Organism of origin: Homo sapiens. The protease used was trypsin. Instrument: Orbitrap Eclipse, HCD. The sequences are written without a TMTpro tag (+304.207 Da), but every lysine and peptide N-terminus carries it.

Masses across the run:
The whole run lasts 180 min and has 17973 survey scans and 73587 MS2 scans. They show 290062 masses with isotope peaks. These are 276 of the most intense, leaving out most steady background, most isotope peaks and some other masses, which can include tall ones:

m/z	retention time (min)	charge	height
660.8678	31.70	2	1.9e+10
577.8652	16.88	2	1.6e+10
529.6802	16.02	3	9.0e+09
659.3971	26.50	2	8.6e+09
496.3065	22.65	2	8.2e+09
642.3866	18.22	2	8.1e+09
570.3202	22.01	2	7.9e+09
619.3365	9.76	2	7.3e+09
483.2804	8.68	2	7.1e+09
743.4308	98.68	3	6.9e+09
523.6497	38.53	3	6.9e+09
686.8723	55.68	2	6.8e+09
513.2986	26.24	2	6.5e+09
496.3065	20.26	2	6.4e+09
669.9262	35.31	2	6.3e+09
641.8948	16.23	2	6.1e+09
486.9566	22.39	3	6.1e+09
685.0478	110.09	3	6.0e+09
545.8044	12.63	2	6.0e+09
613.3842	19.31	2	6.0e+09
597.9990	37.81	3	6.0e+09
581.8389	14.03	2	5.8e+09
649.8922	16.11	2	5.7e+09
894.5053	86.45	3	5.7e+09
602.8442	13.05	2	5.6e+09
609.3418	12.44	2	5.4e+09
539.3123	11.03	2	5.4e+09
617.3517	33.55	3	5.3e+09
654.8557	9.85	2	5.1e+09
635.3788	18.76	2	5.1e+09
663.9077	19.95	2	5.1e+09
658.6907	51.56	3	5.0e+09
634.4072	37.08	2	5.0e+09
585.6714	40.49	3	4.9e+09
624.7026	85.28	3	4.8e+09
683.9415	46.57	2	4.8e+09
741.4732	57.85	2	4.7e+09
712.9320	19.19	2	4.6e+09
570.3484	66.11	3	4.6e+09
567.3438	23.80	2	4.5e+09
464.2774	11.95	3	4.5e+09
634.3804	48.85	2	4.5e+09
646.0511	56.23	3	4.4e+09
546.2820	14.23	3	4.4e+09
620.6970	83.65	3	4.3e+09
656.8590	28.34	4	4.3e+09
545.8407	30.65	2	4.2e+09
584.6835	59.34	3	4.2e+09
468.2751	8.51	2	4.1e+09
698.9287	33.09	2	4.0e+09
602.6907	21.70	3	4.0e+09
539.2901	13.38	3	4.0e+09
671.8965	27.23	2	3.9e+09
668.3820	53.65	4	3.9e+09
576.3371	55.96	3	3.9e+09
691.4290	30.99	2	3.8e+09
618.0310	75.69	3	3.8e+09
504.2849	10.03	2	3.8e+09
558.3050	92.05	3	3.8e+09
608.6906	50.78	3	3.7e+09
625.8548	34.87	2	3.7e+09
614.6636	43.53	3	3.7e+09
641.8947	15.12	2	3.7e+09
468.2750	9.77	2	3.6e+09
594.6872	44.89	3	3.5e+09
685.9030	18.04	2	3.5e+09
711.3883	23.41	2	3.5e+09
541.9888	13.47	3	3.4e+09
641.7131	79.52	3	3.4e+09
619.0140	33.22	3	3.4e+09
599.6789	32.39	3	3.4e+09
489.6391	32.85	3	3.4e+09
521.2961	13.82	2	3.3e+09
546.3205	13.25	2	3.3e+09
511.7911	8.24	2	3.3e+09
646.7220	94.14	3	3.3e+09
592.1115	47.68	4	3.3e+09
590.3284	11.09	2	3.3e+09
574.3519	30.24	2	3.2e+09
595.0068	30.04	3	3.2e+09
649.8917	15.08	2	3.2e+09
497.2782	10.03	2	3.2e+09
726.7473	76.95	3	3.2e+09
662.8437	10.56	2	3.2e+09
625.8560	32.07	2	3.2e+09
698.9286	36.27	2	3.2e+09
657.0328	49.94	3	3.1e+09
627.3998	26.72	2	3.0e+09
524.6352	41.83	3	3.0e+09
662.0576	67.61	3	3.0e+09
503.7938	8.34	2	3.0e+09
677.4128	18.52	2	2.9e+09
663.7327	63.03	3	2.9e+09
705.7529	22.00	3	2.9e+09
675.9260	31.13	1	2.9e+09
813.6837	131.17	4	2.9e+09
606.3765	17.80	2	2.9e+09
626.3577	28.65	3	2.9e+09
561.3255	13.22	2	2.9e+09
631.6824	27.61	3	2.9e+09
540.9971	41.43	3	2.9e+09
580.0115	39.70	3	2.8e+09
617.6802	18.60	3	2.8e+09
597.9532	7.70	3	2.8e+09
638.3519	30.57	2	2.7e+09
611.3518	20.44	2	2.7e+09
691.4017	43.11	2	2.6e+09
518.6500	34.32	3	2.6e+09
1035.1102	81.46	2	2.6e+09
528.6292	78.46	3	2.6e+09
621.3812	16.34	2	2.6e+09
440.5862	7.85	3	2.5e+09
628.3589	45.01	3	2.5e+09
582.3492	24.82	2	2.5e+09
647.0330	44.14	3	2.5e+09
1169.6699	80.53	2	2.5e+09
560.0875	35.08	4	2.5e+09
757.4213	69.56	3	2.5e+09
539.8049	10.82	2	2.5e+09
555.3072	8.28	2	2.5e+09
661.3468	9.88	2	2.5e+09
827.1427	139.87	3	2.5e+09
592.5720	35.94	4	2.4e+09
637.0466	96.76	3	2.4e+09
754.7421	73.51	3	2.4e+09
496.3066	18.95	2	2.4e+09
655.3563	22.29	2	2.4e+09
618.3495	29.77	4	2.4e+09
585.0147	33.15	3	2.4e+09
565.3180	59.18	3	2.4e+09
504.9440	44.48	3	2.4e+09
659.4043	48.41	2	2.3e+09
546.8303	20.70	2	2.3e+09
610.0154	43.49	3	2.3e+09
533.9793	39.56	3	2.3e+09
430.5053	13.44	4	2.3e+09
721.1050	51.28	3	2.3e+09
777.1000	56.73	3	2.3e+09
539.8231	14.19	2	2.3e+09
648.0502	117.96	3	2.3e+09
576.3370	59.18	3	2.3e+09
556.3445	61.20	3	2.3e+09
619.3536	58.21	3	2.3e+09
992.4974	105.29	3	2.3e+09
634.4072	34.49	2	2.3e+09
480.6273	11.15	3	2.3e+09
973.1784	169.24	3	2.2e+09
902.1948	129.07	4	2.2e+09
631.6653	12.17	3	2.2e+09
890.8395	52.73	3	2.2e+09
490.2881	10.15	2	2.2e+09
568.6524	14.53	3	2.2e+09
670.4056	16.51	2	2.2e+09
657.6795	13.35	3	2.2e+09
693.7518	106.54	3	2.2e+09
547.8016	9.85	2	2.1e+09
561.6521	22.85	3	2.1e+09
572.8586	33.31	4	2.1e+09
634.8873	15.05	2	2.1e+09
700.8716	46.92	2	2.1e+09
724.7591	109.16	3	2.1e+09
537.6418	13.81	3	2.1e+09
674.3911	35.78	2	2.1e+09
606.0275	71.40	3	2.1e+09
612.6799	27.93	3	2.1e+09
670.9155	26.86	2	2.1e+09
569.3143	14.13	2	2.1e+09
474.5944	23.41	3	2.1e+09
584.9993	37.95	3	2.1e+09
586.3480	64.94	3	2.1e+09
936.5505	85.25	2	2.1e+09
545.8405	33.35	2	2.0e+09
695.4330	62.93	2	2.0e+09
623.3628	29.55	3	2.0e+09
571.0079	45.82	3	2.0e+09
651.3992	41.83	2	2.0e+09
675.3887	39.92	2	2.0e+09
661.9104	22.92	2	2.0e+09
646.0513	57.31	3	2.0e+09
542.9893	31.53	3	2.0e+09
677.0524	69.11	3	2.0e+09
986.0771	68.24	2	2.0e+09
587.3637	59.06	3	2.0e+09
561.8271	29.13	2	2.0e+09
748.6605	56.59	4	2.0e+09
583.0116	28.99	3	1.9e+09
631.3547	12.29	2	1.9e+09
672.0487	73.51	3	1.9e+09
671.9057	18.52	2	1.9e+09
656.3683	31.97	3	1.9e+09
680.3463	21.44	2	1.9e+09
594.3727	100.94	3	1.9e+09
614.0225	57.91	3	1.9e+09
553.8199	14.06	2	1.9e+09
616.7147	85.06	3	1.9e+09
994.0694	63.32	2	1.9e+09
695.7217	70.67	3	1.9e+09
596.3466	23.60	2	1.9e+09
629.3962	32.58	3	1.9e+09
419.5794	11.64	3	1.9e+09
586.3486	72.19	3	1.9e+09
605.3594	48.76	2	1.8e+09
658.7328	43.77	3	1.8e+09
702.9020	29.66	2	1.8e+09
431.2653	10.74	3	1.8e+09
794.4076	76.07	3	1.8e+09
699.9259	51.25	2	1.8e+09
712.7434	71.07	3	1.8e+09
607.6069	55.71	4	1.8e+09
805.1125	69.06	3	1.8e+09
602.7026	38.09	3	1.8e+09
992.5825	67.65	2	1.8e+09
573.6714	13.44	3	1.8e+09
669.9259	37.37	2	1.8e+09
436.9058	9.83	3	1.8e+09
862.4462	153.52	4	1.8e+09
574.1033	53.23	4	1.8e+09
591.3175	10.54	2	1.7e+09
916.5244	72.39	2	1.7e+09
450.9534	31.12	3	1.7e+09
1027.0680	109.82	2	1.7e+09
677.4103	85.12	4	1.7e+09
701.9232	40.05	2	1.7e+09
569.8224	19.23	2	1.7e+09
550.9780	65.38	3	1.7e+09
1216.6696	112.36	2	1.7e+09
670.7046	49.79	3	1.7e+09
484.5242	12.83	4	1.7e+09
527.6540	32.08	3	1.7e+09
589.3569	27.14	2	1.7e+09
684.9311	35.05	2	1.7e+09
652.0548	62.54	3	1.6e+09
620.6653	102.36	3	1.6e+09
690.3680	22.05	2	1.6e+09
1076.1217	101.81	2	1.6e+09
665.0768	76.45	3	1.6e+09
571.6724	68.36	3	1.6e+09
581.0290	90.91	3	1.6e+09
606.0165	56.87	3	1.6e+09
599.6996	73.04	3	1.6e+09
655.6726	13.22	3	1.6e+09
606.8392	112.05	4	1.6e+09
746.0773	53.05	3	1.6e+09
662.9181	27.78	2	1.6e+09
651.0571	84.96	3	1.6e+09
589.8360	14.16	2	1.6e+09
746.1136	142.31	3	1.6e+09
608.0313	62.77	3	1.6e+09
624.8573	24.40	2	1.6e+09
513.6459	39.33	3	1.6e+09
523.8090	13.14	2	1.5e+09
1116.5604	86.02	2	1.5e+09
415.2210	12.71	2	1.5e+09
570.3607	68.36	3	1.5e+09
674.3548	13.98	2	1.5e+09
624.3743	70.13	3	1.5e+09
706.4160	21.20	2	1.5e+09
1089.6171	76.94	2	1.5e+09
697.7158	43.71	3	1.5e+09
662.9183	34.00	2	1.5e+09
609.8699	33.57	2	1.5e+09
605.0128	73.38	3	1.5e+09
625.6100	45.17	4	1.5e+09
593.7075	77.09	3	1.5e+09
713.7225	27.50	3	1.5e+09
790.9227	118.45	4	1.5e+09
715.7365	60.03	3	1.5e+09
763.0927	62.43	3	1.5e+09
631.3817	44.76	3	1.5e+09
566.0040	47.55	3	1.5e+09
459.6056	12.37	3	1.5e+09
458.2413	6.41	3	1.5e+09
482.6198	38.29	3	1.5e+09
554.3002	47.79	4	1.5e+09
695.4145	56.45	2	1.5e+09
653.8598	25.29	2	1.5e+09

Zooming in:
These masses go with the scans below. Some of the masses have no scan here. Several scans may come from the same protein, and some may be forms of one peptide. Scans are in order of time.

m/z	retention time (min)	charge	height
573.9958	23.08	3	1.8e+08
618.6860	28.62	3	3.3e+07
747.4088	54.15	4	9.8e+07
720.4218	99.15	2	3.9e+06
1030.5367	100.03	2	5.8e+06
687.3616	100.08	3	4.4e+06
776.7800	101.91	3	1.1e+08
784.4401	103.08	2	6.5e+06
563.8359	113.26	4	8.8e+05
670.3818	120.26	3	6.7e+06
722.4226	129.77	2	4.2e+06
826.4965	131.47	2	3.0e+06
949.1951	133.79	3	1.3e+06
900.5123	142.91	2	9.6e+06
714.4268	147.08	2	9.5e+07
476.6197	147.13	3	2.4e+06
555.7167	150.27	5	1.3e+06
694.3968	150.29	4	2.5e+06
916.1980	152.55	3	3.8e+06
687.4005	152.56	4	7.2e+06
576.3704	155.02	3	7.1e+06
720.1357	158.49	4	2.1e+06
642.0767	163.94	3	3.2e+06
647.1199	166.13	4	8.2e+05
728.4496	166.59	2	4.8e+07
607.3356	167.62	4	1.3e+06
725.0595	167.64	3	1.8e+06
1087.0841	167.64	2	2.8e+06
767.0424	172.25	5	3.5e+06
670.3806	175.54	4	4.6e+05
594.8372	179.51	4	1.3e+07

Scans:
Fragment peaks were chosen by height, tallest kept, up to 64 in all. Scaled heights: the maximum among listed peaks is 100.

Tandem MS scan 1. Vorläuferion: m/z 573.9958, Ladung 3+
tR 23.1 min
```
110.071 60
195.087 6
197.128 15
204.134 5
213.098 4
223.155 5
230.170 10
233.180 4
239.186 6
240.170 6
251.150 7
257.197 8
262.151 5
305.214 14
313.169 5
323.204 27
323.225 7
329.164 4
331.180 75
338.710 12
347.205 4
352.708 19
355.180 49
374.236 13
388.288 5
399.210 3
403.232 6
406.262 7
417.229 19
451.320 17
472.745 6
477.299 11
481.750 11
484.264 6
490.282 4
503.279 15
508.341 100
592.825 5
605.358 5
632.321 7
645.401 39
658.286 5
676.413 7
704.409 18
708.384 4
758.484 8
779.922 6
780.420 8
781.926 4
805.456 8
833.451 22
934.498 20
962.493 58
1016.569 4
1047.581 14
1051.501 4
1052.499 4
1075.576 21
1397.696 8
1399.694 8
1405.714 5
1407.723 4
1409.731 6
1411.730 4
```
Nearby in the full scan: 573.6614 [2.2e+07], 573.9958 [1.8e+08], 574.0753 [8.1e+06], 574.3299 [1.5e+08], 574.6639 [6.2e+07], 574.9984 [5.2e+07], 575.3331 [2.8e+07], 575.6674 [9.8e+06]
Leading candidate: EHLFMLHGK
Posterior probability: 0.50
Not ruled out: nothing close
Peak annotations:
508.341 y2
110.071 imm H
645.401 y3
323.204 y3^2
451.320 y1
305.214 cleaved tag
758.484 y4
406.262 a1

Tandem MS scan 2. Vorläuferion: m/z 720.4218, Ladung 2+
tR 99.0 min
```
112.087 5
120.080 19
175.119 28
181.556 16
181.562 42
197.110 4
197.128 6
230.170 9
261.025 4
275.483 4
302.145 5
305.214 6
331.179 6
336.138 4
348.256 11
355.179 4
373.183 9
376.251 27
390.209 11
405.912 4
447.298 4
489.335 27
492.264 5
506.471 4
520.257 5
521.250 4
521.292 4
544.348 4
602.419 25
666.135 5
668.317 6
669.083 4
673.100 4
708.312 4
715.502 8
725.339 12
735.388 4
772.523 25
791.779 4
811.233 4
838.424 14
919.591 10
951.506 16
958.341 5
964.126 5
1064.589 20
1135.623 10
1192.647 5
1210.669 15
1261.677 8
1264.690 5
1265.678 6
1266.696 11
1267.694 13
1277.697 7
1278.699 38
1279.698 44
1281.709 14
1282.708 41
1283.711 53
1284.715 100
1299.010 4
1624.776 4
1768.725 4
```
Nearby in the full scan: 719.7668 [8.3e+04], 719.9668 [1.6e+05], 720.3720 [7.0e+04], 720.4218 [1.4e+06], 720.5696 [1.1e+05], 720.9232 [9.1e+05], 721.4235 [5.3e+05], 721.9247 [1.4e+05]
Leading candidate: ALILGFMAGSR
Posterior probability: 0.99
Not ruled out: nothing close
Peak annotations:
175.119 y1
489.335 b2
376.251 b1
772.523 b5
602.419 b3
1064.589 y10
120.080 imm F
951.506 y9
838.424 y8
725.339 y7
348.256 a1
390.209 y4
919.591 b6
373.183 y4-NH3
715.502 b4
668.317 y6
305.214 cleaved tag
302.145 y3-NH3
112.087 imm R-NH3
521.250 y5
708.312 y7-NH3
336.138 int(GFM)

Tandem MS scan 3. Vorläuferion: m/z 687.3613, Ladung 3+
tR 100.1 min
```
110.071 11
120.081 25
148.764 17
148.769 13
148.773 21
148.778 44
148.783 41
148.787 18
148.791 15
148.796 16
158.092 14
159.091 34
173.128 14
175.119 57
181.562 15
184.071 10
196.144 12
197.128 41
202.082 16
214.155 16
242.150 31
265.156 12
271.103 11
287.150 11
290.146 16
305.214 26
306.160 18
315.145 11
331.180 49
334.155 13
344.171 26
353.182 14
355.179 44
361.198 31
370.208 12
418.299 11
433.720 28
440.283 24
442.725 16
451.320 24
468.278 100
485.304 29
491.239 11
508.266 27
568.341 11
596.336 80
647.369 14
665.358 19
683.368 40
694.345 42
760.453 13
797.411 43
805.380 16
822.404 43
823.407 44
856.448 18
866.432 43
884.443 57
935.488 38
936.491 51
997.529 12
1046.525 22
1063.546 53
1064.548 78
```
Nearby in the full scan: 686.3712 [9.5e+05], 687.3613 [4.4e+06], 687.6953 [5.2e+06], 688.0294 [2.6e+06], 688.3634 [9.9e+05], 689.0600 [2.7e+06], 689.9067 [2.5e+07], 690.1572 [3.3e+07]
Leading candidate: YQSNSIQIQWFWR
Posterior probability: 0.99
Not ruled out: nothing close
Peak annotations:
468.278 b1
596.336 b2
884.443 b5
175.119 y1
1063.546 y7
823.407 y5 isotope
866.432 b5-H2O
822.404 y5
797.411 b4
694.345 y4
683.368 b3
935.488 y6
159.091 imm W
361.198 y2
242.150 int(IQ)
508.266 y3
305.214 cleaved tag
344.171 y2-NH3
120.081 imm F
440.283 a1
1046.525 y7-NH3
665.358 b3-H2O
856.448 a5
306.160 int(WF-CO)
805.380 y5-NH3
214.155 int(IQ-CO)
202.082 int(SN)
158.092 y1-NH3
334.155 int(WF)
370.208 int(QIQ)
997.529 b6
287.150 int(QW-CO)
568.341 a2
491.239 y3-NH3
315.145 int(QW)
184.071 int(SN-H2O)

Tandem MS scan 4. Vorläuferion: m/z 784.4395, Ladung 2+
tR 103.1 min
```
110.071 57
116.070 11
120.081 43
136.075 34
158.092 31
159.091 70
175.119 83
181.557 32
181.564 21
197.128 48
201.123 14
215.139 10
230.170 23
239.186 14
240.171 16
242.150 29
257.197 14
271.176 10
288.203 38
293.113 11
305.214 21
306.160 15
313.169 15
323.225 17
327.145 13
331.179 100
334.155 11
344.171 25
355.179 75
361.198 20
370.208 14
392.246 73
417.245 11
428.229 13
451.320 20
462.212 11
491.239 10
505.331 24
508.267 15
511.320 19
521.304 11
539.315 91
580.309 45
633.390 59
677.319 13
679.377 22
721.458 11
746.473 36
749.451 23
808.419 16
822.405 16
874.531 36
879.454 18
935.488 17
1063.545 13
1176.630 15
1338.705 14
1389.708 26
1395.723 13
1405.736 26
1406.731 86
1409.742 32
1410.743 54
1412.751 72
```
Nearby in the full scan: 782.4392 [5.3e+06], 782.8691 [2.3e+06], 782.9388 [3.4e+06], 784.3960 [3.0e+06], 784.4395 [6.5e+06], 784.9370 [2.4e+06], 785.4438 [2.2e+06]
Compared with scan 3, the neutral mass is about 492.20 Da lighter. Shared peaks include that scan's y1, y2, y3, y5, y6 and y7. Shifted by that mass: that scan's b5 to 392.246 (b1 here), b6 to 505.331 (b2 here).
Leading candidate: SIQIQWFWR
Posterior probability: 0.99
Not ruled out: nothing close
Peak annotations:
175.119 y1
392.246 b1
159.091 imm W
633.390 b3
580.309 y8-NH3^2
120.081 imm F
874.531 b5
746.473 b4
158.092 y1-NH3
344.171 y2-NH3
505.331 b2
305.214 cleaved tag
361.198 y2
935.488 y6
822.405 y5
508.267 y3
1176.630 y8
370.208 int(QIQ)
1063.545 y7
428.229 int(IQW)
677.319 y4-NH3
462.212 int(QWF)
491.239 y3-NH3

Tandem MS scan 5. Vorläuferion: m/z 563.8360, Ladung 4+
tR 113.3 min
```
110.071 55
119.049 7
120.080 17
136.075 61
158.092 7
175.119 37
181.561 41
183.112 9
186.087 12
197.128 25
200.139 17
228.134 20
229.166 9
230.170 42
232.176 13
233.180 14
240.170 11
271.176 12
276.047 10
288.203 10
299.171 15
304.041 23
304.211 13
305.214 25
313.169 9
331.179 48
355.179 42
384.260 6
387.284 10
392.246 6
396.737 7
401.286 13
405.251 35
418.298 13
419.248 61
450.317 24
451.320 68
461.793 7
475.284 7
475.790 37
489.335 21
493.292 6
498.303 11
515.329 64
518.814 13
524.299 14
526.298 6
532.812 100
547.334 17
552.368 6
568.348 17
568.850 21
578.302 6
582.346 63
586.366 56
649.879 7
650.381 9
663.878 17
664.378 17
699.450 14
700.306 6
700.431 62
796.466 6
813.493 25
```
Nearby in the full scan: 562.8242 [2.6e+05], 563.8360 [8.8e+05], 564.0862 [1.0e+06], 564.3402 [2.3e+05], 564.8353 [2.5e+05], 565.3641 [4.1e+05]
Leading candidate: IAPNHLNVYINLANLIR
Posterior probability: 0.99
Not ruled out: nothing close
Peak annotations:
532.812 b7^2
515.329 y4
582.346 b8^2
700.431 b4
419.248 b5^2
136.075 imm Y
586.366 y5
110.071 imm H
175.119 y1
475.790 b6^2
305.214 cleaved tag
813.493 y7
489.335 b2
228.134 int(LN)
200.139 int(LN-CO)
664.378 b9^2 isotope
663.878 b9^2
299.171 int(NLA)
524.299 b7-NH3^2
699.450 y6
418.298 b1
401.286 y3
186.087 int(AN)
271.176 y2-NH3
498.303 y4-NH3
288.203 y2
158.092 y1-NH3
384.260 y3-NH3
796.466 y7-NH3

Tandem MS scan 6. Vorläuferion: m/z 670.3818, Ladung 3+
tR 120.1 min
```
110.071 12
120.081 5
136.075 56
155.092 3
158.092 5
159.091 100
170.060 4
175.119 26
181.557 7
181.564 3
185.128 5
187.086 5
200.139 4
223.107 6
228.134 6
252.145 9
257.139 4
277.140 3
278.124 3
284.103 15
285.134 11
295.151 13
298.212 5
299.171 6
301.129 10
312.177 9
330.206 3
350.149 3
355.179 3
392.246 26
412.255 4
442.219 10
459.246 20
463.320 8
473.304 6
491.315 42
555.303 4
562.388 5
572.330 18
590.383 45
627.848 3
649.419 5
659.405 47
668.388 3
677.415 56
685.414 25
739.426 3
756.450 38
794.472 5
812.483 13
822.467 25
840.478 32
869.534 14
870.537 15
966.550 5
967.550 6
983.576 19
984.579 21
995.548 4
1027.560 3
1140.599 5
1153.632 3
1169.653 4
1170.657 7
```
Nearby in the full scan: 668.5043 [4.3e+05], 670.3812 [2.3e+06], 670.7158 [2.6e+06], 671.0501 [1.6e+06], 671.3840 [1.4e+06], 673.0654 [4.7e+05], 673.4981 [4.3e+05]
Leading candidate: SVVSYWNLALIFHR
Posterior probability: 0.99
Not ruled out: nothing close
Peak annotations:
159.091 imm W
677.415 b4
136.075 imm Y
659.405 b4-H2O
590.383 b3
491.315 b2
756.450 y6
840.478 b5
175.119 y1
392.246 b1
685.414 y5
822.467 b5-H2O
984.579 y8 isotope
459.246 y3
983.576 y8
572.330 y4
870.537 y7 isotope
869.534 y7
295.151 y2-NH3
812.483 a5
110.071 imm H
285.134 int(FH)
301.129 int(WN)
442.219 y3-NH3
312.177 y2
463.320 a2
299.171 int(NLA)
967.550 y8-NH3 isotope
473.304 b2-H2O
228.134 int(NL)
562.388 a3
298.212 int(LAL)
649.419 a4
120.081 imm F
966.550 y8-NH3
1140.599 b7
185.128 int(LA)
158.092 y1-NH3
200.139 int(NL-CO)
257.139 int(FH-CO)
555.303 y4-NH3
1169.653 y9
412.255 int(NLAL)
739.426 y6-NH3
668.388 y5-NH3
350.149 int(YW)

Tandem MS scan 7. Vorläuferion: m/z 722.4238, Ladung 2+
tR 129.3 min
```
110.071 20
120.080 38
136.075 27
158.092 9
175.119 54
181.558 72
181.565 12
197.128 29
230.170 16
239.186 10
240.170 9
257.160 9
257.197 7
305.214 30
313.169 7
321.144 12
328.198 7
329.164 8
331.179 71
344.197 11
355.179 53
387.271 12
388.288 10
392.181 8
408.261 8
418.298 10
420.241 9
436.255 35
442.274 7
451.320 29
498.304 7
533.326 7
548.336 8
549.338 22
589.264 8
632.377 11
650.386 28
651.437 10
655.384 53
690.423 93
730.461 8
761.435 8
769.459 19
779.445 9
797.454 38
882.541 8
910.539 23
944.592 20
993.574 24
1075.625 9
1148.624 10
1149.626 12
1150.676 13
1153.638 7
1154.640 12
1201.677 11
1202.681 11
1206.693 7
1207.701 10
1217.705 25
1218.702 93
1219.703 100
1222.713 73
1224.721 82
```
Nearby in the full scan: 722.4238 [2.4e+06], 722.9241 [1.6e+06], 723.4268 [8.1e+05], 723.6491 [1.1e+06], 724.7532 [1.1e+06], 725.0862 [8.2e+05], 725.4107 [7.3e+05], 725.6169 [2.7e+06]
Leading candidate: MLTFLM[+15.9949]LVR
Posterior probability: 0.99
Not ruled out: nothing close
Peak annotations:
690.423 p-CH4SO^2
175.119 y1
120.080 imm F
797.454 b4
436.255 b1
305.214 cleaved tag
650.386 b3
993.574 b6-CH4SO
910.539 b5
549.338 b2
944.592 y8-CH4SO
769.459 a4
387.271 y3
632.377 b3-H2O
158.092 y1-NH3
779.445 b4-H2O
257.160 y2-NH3
730.461 y6-CH4SO
882.541 a5
408.261 a1

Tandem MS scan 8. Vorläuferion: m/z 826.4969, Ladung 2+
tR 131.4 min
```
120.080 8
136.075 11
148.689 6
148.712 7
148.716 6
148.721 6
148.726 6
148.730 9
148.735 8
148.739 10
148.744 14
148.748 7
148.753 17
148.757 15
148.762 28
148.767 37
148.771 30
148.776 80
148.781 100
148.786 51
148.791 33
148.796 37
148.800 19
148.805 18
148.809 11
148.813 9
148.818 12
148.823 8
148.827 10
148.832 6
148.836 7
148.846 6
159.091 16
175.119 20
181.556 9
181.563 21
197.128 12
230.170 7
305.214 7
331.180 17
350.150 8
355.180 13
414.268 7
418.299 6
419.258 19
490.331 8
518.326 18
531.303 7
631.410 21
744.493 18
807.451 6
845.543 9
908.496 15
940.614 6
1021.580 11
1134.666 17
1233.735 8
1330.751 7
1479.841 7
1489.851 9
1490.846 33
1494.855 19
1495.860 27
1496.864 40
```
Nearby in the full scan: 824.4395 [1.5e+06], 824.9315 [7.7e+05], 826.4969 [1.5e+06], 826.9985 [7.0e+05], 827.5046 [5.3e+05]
Leading candidate: NVLITLYWLGR
Posterior probability: 0.99
Not ruled out: nothing close
Peak annotations:
631.410 b3
175.119 y1
419.258 b1
744.493 b4
518.326 b2
1134.666 y9
159.091 imm W
908.496 y7
136.075 imm Y
1021.580 y8
845.543 b5
490.331 a2
1233.735 y10
305.214 cleaved tag
531.303 y4
807.451 y6
940.614 b6-H2O

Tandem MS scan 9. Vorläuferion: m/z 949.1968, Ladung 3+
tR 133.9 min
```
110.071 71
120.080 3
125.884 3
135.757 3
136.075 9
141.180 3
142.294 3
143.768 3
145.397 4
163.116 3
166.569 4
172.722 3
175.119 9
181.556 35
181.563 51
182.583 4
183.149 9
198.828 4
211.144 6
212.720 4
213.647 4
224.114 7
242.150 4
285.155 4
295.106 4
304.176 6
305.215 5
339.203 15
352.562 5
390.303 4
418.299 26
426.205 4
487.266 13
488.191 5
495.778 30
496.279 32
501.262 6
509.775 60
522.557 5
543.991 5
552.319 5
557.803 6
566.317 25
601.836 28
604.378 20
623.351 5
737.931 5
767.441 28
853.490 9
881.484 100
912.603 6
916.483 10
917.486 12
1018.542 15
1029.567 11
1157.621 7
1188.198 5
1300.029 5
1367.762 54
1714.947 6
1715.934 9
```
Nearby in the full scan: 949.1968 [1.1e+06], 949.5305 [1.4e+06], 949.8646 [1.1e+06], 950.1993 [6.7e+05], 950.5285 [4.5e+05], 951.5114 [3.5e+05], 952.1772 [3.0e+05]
Leading candidate: LWYNHIAYIPIQIGNLTNLER
Posterior probability: 0.99
Not ruled out: nothing close
Peak annotations:
881.484 b4
110.071 imm H
509.775 b5^2
1367.762 y12
767.441 b3
601.836 b7^2
418.299 b1
566.317 b6^2
604.378 b2
339.203 int(PIQ)
1018.542 b5
1029.567 y9
916.483 y8
136.075 imm Y
853.490 a4
175.119 y1
183.149 int(IP-CO)
1157.621 y10
1714.947 y15
501.262 b5-NH3^2
557.803 b6-NH3^2
211.144 int(IP)
305.215 cleaved tag
623.351 int(PIQIGN)
242.150 int(IQ)
390.303 a1
285.155 int(IGN)

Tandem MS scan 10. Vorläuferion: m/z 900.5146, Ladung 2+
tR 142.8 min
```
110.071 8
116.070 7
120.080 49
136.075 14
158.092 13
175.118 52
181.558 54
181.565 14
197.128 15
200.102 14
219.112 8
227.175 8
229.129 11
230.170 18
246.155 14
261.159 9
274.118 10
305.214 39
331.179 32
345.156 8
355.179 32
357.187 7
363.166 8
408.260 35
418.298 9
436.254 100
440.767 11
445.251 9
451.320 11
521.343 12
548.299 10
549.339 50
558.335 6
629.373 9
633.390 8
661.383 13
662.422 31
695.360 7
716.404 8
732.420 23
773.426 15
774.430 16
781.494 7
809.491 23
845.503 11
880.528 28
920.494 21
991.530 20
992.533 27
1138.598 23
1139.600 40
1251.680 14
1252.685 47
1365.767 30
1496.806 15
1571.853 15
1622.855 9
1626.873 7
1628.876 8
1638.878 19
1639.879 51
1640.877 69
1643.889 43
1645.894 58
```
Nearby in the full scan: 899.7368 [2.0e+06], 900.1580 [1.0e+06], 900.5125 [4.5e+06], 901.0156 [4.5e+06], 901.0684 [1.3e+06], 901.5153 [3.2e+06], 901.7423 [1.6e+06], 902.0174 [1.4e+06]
Leading candidate: MILFAFGSALAQAR
Posterior probability: 0.99
Not ruled out: nothing close
Peak annotations:
436.254 b1
175.118 y1
549.339 b2
120.080 imm F
305.214 cleaved tag
408.260 a1
662.422 b3
880.528 b5
809.491 b4
1138.598 y11
920.494 y9
991.530 y10
773.426 y8
1251.680 y12
246.155 y2
158.092 y1-NH3
521.343 a2
229.129 y2-NH3
445.251 y4
629.373 y6
716.404 y7
363.166 int(AFGS)
781.494 a4
357.187 y3-NH3
558.335 y5

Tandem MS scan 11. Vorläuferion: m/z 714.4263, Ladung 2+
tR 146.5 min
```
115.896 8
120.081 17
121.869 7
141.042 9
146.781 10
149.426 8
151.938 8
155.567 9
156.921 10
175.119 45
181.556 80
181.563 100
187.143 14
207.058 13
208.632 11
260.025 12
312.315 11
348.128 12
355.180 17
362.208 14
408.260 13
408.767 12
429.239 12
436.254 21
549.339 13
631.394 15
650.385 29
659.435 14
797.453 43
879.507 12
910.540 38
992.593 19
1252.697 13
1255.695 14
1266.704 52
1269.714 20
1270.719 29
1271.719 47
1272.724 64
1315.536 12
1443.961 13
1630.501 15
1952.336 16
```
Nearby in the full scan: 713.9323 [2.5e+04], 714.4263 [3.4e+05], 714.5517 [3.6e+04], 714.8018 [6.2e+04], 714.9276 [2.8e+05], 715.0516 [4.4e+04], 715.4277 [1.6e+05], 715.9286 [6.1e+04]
Compared with scan 7, this peptide measures about 16.00 Da lighter. The peaks in common include that scan's b1, b2, b3, b4, b5 and y1.
Leading candidate: MLTFLMLVR
Posterior probability: 0.99
Not ruled out: nothing close
Peak annotations:
175.119 y1
797.453 b4
910.540 b5
650.385 b3
436.254 b1
992.593 y8
120.081 imm F
631.394 y5
362.208 int(LTF)
408.260 a1
549.339 b2
879.507 y7

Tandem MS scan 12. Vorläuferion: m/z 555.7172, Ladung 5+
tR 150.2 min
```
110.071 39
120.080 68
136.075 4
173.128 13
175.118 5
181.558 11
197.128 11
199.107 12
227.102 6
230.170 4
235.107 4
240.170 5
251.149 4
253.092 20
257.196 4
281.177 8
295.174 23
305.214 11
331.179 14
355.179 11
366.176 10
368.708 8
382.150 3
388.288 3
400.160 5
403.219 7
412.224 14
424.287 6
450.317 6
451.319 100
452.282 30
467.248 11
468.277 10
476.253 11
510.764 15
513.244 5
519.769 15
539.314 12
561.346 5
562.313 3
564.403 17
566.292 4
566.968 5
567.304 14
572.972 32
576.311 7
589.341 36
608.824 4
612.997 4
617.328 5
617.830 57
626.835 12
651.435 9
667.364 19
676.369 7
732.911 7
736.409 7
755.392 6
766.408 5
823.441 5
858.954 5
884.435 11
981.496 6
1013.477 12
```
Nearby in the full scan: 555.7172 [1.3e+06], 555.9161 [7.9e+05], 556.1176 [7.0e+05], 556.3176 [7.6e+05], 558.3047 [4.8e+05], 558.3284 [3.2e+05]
Leading candidate: FHFSQSLTVIHDFLFSLK
Posterior probability: 0.99
Not ruled out: nothing close
Peak annotations:
451.319 y1
120.080 imm F
617.830 b8-H2O^2
110.071 imm H
589.341 b2
572.972 b12^3
452.282 b1
295.174 b2^2
253.092 int(HD)
667.364 b9-H2O^2
564.403 y2
510.764 b6-H2O^2
519.769 b6^2
567.304 b7-H2O^2
412.224 b4^2
626.835 b8^2
476.253 b5^2
467.248 b5-H2O^2
305.214 cleaved tag
366.176 int(IHD)
651.435 y3
368.708 b3^2
676.369 b9^2
403.219 b4-H2O^2
736.409 b3
732.911 b10^2
576.311 b7^2
424.287 a1
823.441 b4
513.244 int(IHDF)
561.346 a2
400.160 int(HDF)
858.954 b12^2
251.149 int(IH)
235.107 int(FS)

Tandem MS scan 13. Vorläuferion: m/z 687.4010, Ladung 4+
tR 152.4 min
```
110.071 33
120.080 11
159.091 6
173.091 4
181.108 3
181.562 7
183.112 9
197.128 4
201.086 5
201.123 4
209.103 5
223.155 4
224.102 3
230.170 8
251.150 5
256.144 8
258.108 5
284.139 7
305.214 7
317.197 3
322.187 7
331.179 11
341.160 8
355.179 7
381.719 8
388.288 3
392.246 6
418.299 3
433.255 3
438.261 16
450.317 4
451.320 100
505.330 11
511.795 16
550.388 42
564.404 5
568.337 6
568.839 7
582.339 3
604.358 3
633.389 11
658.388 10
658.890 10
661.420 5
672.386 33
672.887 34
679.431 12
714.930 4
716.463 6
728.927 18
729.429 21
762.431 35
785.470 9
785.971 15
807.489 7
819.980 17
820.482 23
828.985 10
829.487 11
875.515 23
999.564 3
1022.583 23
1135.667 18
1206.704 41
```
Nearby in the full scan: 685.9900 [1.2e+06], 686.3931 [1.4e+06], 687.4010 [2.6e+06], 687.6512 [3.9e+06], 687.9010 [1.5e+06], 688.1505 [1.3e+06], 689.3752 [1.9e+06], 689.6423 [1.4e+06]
Leading candidate: SLQELFLAHILSPWGAEVK
Posterior probability: 0.99
Not ruled out: nothing close
Peak annotations:
451.320 y1
550.388 y2
1206.704 b8
762.431 b4
672.887 b9^2 isotope
672.386 b9^2
110.071 imm H
875.515 b5
1022.583 b6
820.482 b12-H2O^2 isotope
729.429 b10^2 isotope
1135.667 b7
728.927 b10^2
819.980 b12-H2O^2
785.971 b11^2 isotope
679.431 y3
120.080 imm F
829.487 b12^2 isotope
633.389 b3
505.330 b2
828.985 b12^2
785.470 b11^2
183.112 int(LS-H2O)
341.160 int(PWG)
256.144 int(PW-CO)
807.489 y5
322.187 int(LAH)
305.214 cleaved tag
284.139 int(PW)
392.246 b1
159.091 imm W
251.150 int(HI)
661.420 y3-H2O
201.086 int(AE)
209.103 int(AH)
258.108 int(QE)
173.091 int(AE-CO)
201.123 int(LS)
223.155 int(HI-CO)
181.108 int(AH-CO)

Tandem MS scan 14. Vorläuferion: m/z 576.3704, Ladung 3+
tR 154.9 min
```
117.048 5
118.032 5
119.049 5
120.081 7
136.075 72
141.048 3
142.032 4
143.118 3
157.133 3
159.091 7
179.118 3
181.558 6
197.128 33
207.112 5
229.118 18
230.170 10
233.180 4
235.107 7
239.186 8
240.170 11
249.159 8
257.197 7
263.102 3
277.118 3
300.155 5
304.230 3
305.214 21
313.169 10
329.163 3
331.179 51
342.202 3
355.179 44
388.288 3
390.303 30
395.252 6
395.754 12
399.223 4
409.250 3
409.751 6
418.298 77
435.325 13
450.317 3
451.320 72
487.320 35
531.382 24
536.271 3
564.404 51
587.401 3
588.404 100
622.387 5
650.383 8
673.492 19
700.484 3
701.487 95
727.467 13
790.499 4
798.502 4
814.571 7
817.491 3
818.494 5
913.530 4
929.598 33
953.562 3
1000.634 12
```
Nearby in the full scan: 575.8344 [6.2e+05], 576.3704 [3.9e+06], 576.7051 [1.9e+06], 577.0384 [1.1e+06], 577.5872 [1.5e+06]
Leading candidate: ILGLLDAYLK
Posterior probability: 0.99
Not ruled out: nothing close
Peak annotations:
588.404 b3
701.487 b4
418.298 b1
136.075 imm Y
451.320 y1
564.404 y2
929.598 b6
390.303 a1
531.382 b2
305.214 cleaved tag
673.492 a4
229.118 int(LD)
727.467 y3
1000.634 b7
235.107 int(AY)
814.571 b5
300.155 int(LDA)
207.112 int(AY-CO)
399.223 int(GLLD)
798.502 y4
913.530 y5
342.202 int(LLD)

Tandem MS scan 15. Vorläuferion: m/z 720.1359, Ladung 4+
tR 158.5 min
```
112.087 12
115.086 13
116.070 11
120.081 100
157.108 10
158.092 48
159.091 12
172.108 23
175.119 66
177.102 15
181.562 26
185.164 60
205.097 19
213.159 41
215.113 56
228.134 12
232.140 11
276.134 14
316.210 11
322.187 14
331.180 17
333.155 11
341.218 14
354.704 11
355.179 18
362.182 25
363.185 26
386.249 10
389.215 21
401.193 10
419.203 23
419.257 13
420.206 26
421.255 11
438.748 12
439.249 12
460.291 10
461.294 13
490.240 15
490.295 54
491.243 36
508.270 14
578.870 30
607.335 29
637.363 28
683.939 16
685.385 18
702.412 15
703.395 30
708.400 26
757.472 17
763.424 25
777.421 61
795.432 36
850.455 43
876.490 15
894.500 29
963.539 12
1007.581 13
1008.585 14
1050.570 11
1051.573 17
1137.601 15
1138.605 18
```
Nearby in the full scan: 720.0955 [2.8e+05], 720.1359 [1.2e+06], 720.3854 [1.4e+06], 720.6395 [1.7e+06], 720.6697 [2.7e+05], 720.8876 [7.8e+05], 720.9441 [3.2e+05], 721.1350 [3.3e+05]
Leading candidate: NAFASVILFGTNNSSSISGVWVFR
Posterior probability: 0.99
Not ruled out: nothing close
Peak annotations:
120.081 imm F
175.119 y1
777.421 b5-H2O
185.164 int(VI-CO)
490.295 b2
158.092 y1-NH3
850.455 y7
213.159 int(VI)
795.432 b5
894.500 b6
607.335 y4
637.363 b3
708.400 b4
763.424 y6
205.097 int(FG)
1138.605 y10 isotope
876.490 b6-H2O
177.102 int(FG-CO)
1137.601 y10
1008.585 b7 isotope
322.187 y2
1007.581 b7
419.257 b1
963.539 y8
112.087 imm R-NH3
159.091 imm W
1050.570 y9
421.255 y3
157.108 y1-H2O

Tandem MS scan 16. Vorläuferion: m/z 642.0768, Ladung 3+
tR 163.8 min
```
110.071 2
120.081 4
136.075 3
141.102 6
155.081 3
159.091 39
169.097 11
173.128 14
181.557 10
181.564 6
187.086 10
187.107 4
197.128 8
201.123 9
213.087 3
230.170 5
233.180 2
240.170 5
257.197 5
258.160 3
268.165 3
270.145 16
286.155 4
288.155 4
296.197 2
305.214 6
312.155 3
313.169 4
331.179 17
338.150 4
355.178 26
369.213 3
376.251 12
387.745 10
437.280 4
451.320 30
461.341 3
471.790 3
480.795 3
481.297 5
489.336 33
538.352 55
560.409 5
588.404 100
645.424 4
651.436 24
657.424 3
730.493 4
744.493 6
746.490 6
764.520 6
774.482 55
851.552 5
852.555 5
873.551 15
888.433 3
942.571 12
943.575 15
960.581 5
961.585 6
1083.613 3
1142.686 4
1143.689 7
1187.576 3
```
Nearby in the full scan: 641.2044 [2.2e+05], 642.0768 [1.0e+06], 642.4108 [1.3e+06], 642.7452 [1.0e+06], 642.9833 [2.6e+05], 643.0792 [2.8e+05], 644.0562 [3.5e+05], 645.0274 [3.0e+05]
Leading candidate: ALVWVSLSLLSK
Posterior probability: 0.99
Not ruled out: nothing close
Peak annotations:
588.404 b3
538.352 y2
774.482 b4
159.091 imm W
489.336 b2
451.320 y1
651.436 y3
270.145 int(SLS-H2O)
873.551 b5
173.128 int(SL-CO)
376.251 b1
942.571 b6-H2O
169.097 int(VS-H2O)
201.123 int(SL)
305.214 cleaved tag
764.520 y4
746.490 a4
961.585 b6 isotope
960.581 b6
560.409 a3
852.555 y5 isotope
851.552 y5
1142.686 b8-H2O
288.155 int(SLS)
286.155 int(VW)
187.107 int(VS)
258.160 int(VW-CO)
461.341 a2

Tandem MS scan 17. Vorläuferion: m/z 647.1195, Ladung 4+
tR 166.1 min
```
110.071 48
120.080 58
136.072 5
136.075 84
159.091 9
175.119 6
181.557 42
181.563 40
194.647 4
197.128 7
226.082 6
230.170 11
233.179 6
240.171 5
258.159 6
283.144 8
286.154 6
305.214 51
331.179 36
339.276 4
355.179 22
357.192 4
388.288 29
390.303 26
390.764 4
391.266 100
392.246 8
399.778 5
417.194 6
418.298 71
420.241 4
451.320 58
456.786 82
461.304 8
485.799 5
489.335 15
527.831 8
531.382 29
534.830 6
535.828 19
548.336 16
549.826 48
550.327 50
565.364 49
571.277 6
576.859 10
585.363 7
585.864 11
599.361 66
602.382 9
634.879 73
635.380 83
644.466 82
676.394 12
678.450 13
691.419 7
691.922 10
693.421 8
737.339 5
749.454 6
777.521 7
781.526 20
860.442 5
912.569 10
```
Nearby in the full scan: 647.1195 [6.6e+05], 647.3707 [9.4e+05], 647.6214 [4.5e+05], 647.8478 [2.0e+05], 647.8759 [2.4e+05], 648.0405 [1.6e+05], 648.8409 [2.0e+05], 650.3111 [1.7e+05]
Leading candidate: LLLHMWVALFYSNQNK
Posterior probability: 0.99
Not ruled out: nothing close
Peak annotations:
391.266 b4^2
136.075 imm Y
635.380 b8^2 isotope
456.786 b5^2
644.466 b3
634.879 b8^2
418.298 b1
599.361 b7^2
451.320 y1
120.080 imm F
305.214 cleaved tag
550.327 b6^2 isotope
565.364 y2
110.071 imm H
549.826 b6^2
531.382 b2
390.303 a1
781.526 b4
548.336 y2-NH3
676.394 y3-NH3
691.922 b9^2 isotope
912.569 b5
159.091 imm W
693.421 y3
691.419 b9^2
417.194 int(MWV)
258.159 int(WV-CO)
286.154 int(WV)
357.192 int(WVA)

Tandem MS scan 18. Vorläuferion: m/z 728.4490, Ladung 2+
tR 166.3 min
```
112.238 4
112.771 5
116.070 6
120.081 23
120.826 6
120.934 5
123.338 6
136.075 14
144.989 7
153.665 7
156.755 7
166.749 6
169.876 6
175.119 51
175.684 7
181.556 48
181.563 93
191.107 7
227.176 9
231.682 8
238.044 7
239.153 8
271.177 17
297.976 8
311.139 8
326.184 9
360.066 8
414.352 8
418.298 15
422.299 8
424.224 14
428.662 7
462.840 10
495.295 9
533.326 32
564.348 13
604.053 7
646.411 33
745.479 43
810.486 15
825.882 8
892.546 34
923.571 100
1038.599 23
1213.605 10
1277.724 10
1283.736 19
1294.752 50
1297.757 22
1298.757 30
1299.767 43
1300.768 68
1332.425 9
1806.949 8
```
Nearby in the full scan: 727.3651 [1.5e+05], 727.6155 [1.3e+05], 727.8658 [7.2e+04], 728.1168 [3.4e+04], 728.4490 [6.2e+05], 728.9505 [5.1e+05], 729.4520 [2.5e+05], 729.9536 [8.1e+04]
Leading candidate: LDIVFYLLR
Posterior probability: 0.99
Not ruled out: nothing close
Peak annotations:
923.571 y7
175.119 y1
745.479 b4
892.546 b5
646.411 b3
533.326 b2
1038.599 y8
120.081 imm F
271.177 y2-NH3
418.298 b1
810.486 y6
136.075 imm Y
424.224 int(FYL)
564.348 y4

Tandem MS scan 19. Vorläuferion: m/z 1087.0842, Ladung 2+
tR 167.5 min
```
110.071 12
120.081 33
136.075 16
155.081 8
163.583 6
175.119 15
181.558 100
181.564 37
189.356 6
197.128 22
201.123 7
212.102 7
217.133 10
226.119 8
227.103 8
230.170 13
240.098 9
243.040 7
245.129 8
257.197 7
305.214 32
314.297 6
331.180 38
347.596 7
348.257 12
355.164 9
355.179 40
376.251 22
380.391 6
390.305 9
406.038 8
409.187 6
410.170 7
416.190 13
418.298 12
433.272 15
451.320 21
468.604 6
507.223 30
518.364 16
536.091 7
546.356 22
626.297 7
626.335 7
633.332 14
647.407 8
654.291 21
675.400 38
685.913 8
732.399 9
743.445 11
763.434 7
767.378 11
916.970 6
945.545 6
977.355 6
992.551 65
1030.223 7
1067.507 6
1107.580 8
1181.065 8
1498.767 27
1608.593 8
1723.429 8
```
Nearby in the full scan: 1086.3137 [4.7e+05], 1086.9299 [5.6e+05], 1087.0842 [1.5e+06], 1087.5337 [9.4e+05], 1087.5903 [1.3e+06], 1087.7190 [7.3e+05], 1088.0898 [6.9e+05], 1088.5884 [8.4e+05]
Leading candidate: AGLEPFFDFIVSINGSR
Posterior probability: 0.99
Not ruled out: nothing close
Peak annotations:
992.551 y9
675.400 b4
120.081 imm F
305.214 cleaved tag
507.223 int(PFFD)
1498.767 y13
546.356 b3
376.251 b1
654.291 int(PFFDF)
518.364 a3
433.272 b2
175.119 y1
633.332 y6
416.190 y4-NH3
348.257 a1
767.378 int(PFFDFI)
732.399 y7
647.407 a4
1107.580 y10
410.170 int(FFD)

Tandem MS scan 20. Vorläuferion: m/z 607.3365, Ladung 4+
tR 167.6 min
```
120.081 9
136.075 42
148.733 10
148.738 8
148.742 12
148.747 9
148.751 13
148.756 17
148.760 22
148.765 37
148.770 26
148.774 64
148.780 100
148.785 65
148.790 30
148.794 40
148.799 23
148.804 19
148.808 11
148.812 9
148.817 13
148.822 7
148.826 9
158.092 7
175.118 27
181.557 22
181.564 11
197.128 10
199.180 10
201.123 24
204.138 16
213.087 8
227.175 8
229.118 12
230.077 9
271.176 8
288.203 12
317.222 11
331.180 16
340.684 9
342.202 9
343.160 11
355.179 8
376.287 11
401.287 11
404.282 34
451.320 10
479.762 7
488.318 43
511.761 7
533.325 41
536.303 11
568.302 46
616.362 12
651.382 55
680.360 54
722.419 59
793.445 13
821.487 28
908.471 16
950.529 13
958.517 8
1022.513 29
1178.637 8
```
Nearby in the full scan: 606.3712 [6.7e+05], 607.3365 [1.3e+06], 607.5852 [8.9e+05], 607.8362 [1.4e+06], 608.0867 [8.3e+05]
Leading candidate: VEM[+15.9949]LDNLLDIEVAYSLLR
Posterior probability: 0.99
Not ruled out: nothing close
Peak annotations:
722.419 y6
651.382 y5
680.360 b3
488.318 y4
136.075 imm Y
533.325 b2
404.282 b1
1022.513 b6
821.487 y7
175.118 y1
908.471 b5
950.529 y8
793.445 b4
616.362 b3-CH4SO
288.203 y2
376.287 a1
401.287 y3
343.160 int(LDN)
342.202 int(LLD)
271.176 y2-NH3
1178.637 y10
958.517 b6-CH4SO
158.092 y1-NH3

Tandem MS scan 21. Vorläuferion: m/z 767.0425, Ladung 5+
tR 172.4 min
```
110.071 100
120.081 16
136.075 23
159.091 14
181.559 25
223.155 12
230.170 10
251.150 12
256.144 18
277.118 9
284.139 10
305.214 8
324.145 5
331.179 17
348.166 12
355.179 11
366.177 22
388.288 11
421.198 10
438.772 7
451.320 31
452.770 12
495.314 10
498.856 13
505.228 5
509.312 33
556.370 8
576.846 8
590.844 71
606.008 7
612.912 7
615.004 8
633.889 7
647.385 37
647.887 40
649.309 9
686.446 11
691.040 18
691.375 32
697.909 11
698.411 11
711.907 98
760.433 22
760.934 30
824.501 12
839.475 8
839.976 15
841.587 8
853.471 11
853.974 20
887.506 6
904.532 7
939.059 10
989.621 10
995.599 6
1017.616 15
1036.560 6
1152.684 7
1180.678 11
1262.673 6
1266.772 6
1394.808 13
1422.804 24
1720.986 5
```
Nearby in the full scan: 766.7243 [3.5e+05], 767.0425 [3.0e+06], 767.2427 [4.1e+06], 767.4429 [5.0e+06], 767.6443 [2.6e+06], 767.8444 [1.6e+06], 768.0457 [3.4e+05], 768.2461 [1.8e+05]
Leading candidate: RPGAFAIYLEPWHLDIFEFLDLKK
Posterior probability: 0.99
Not ruled out: nothing close
Peak annotations:
110.071 imm H
711.907 b10^2
590.844 b8^2
647.887 b9^2 isotope
647.385 b9^2
509.312 b7^2
691.375 b15^3 isotope
451.320 y1
760.934 b11^2 isotope
1422.804 b10
136.075 imm Y
366.177 int(HLD)
760.433 b11^2
853.974 b12^2 isotope
691.040 b15^3
256.144 int(PW-CO)
120.081 imm F
1017.616 b7
159.091 imm W
1394.808 a10
498.856 y3^2
452.770 b6^2
824.501 y8^2
223.155 int(HL-CO)
251.150 int(HL)
853.471 b12^2
686.446 y6^2
1180.678 b8
284.139 int(PW)
421.198 int(PWH)
989.621 a7
649.309 int(PWHLD)
277.118 int(FE)
305.214 cleaved tag
556.370 y4^2
615.004 b13^3
1152.684 a8
904.532 b6
612.912 y5^2
887.506 b6-NH3
505.228 int(DIFE)
324.145 int(WH)

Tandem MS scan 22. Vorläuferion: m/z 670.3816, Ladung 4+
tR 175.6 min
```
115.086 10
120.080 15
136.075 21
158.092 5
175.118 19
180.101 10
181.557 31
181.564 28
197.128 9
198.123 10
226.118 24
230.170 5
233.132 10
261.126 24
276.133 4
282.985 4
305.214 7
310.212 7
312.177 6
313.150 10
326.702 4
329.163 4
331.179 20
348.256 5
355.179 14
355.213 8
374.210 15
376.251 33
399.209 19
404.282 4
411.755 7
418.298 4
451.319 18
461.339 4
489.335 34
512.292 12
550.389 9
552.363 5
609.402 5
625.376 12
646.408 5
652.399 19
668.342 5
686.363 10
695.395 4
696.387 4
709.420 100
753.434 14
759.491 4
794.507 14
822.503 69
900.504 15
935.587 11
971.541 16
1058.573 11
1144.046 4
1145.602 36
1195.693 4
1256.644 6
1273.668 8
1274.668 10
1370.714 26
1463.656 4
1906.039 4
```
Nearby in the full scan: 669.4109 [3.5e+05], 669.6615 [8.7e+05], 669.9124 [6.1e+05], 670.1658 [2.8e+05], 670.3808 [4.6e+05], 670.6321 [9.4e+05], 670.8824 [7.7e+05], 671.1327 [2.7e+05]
Leading candidate: ALYGLLM[+15.9949]LLPQSSAFQLLSHR
Posterior probability: 0.99
Not ruled out: nothing close
Peak annotations:
709.420 b4
822.503 b5
1145.602 y10
489.335 b2
376.251 b1
1370.714 y12
261.126 int(LM[+15.9949])
226.118 int(PQ)
136.075 imm Y
175.118 y1
399.209 y3
652.399 b3
971.541 y8
374.210 int(LLM[+15.9949])
900.504 y7
120.080 imm F
794.507 a5
753.434 y6
512.292 y4
625.376 y5
1058.573 y9
935.587 b6
198.123 int(PQ-CO)
1274.668 y11 isotope
233.132 int(LM[+15.9949]-CO)
313.150 int(PQS)
1273.668 y11
305.214 cleaved tag
312.177 y2
1256.644 y11-NH3
158.092 y1-NH3
348.256 a1
276.133 int(FQ)
461.339 a2

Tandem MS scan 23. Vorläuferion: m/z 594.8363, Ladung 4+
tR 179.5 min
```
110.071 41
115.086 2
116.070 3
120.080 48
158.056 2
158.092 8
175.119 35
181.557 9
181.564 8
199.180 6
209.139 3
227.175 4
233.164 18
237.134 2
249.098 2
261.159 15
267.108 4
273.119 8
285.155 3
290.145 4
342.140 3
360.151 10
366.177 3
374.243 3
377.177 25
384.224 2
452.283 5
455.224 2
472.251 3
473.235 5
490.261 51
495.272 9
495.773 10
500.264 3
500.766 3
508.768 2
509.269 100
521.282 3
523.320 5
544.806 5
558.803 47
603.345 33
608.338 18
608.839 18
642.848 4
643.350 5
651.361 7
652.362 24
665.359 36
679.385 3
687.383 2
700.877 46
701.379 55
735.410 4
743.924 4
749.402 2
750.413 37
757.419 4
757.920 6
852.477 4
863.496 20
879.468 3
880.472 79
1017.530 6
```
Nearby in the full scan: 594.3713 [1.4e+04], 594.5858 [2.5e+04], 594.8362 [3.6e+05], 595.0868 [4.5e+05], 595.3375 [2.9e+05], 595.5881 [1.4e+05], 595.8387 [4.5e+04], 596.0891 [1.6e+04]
Leading candidate: FAEVEHVVNAILFLLSDR
Posterior probability: 0.99
Not ruled out: nothing close
Peak annotations:
509.269 b6^2
880.472 b5
701.379 b10^2 isotope
490.261 y4
120.080 imm F
558.803 b7^2
700.877 b10^2
110.071 imm H
750.413 y6
665.359 b9^2
175.119 y1
603.345 y5
377.177 y3
652.362 b3
863.496 y7
233.164 int(LF-CO)
608.839 b8^2 isotope
608.338 b8^2
261.159 int(LF)
360.151 y3-NH3
158.092 y1-NH3
273.119 y2-NH3
1017.530 b6
199.180 int(IL-CO)
757.920 b11^2 isotope
452.283 b1
473.235 y4-NH3
523.320 b2
290.145 y2
267.108 int(EH)
757.419 b11^2
227.175 int(IL)
852.477 a5
472.251 y4-H2O
374.243 int(ILF)
366.177 int(VEH)
500.766 b6-H2O^2 isotope
209.139 int(HV-CO)
285.155 int(VNA)
500.264 b6-H2O^2
237.134 int(HV)
249.098 int(EH-H2O)
384.224 int(VVNA)

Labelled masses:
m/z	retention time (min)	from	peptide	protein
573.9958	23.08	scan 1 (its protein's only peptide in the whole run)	EHLFMLHGK (uncertain)	NOL11, if the peptide is right (rests on one peptide)
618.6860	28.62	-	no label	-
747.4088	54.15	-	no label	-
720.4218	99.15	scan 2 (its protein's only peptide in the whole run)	ALILGFMAGSR	NELFA (rests on one peptide)
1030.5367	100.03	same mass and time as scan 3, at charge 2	YQSNSIQIQWFWR	HUWE1
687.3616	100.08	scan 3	YQSNSIQIQWFWR	HUWE1
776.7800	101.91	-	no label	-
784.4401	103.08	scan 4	SIQIQWFWR	HUWE1
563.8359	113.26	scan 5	IAPNHLNVYINLANLIR	TMTC3
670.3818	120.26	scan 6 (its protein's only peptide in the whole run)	SVVSYWNLALIFHR	RGPD1 (or a close relative) (rests on one peptide)
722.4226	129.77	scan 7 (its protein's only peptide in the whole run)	MLTFLM[+15.9949]LVR	CAND1 (rests on one peptide)
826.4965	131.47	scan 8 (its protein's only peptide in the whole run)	NVLITLYWLGR	LMO7 (rests on one peptide)
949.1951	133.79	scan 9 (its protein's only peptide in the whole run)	LWYNHIAYIPIQIGNLTNLER	LRRC8A (rests on one peptide)
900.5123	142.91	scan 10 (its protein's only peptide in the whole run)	MILFAFGSALAQAR	MRPL37 (rests on one peptide)
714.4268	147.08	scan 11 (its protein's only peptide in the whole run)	MLTFLMLVR	CAND1 (rests on one peptide)
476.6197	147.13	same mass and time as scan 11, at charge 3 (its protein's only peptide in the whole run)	MLTFLMLVR	CAND1 (rests on one peptide)
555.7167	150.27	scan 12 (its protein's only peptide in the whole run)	FHFSQSLTVIHDFLFSLK	FAF2 (rests on one peptide)
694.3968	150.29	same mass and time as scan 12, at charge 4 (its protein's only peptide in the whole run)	FHFSQSLTVIHDFLFSLK	FAF2 (rests on one peptide)
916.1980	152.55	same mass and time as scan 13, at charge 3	SLQELFLAHILSPWGAEVK	PARP1
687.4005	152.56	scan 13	SLQELFLAHILSPWGAEVK	PARP1
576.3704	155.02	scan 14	ILGLLDAYLK	EEF1G
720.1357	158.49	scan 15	NAFASVILFGTNNSSSISGVWVFR	EEF1G
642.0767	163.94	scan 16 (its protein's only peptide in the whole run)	ALVWVSLSLLSK	POP1 (rests on one peptide)
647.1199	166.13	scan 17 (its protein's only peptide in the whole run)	LLLHMWVALFYSNQNK	TASOR2 (rests on one peptide)
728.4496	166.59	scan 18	LDIVFYLLR	PSMD6
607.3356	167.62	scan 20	VEM[+15.9949]LDNLLDIEVAYSLLR	PARP1
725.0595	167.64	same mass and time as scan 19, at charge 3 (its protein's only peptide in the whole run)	AGLEPFFDFIVSINGSR	GORASP2 (rests on one peptide)
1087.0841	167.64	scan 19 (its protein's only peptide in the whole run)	AGLEPFFDFIVSINGSR	GORASP2 (rests on one peptide)
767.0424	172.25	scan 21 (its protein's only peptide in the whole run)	RPGAFAIYLEPWHLDIFEFLDLKK	RRM1 (rests on one peptide)
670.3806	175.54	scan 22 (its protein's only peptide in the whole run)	ALYGLLM[+15.9949]LLPQSSAFQLLSHR	VAC14 (rests on one peptide)
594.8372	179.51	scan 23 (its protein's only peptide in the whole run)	FAEVEHVVNAILFLLSDR	DCXR (rests on one peptide)

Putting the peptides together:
- Scans 3 and 4: 2 peptides of E3 ubiquitin-protein ligase HUWE1 (HUWE1, Q7Z6Z7). These scans cover residues 4271-4283 of its 4374 residues.
- Scans 13 and 20: 2 peptides of Poly [ADP-ribose] polymerase 1 (PARP1, P09874). These scans cover residues 468-486 and 762-779 of its 1014 residues.
- Scans 14 and 15: 2 peptides of Elongation factor 1-gamma (EEF1G, P26641). These scans cover residues 138-147 and 355-378 of its 437 residues.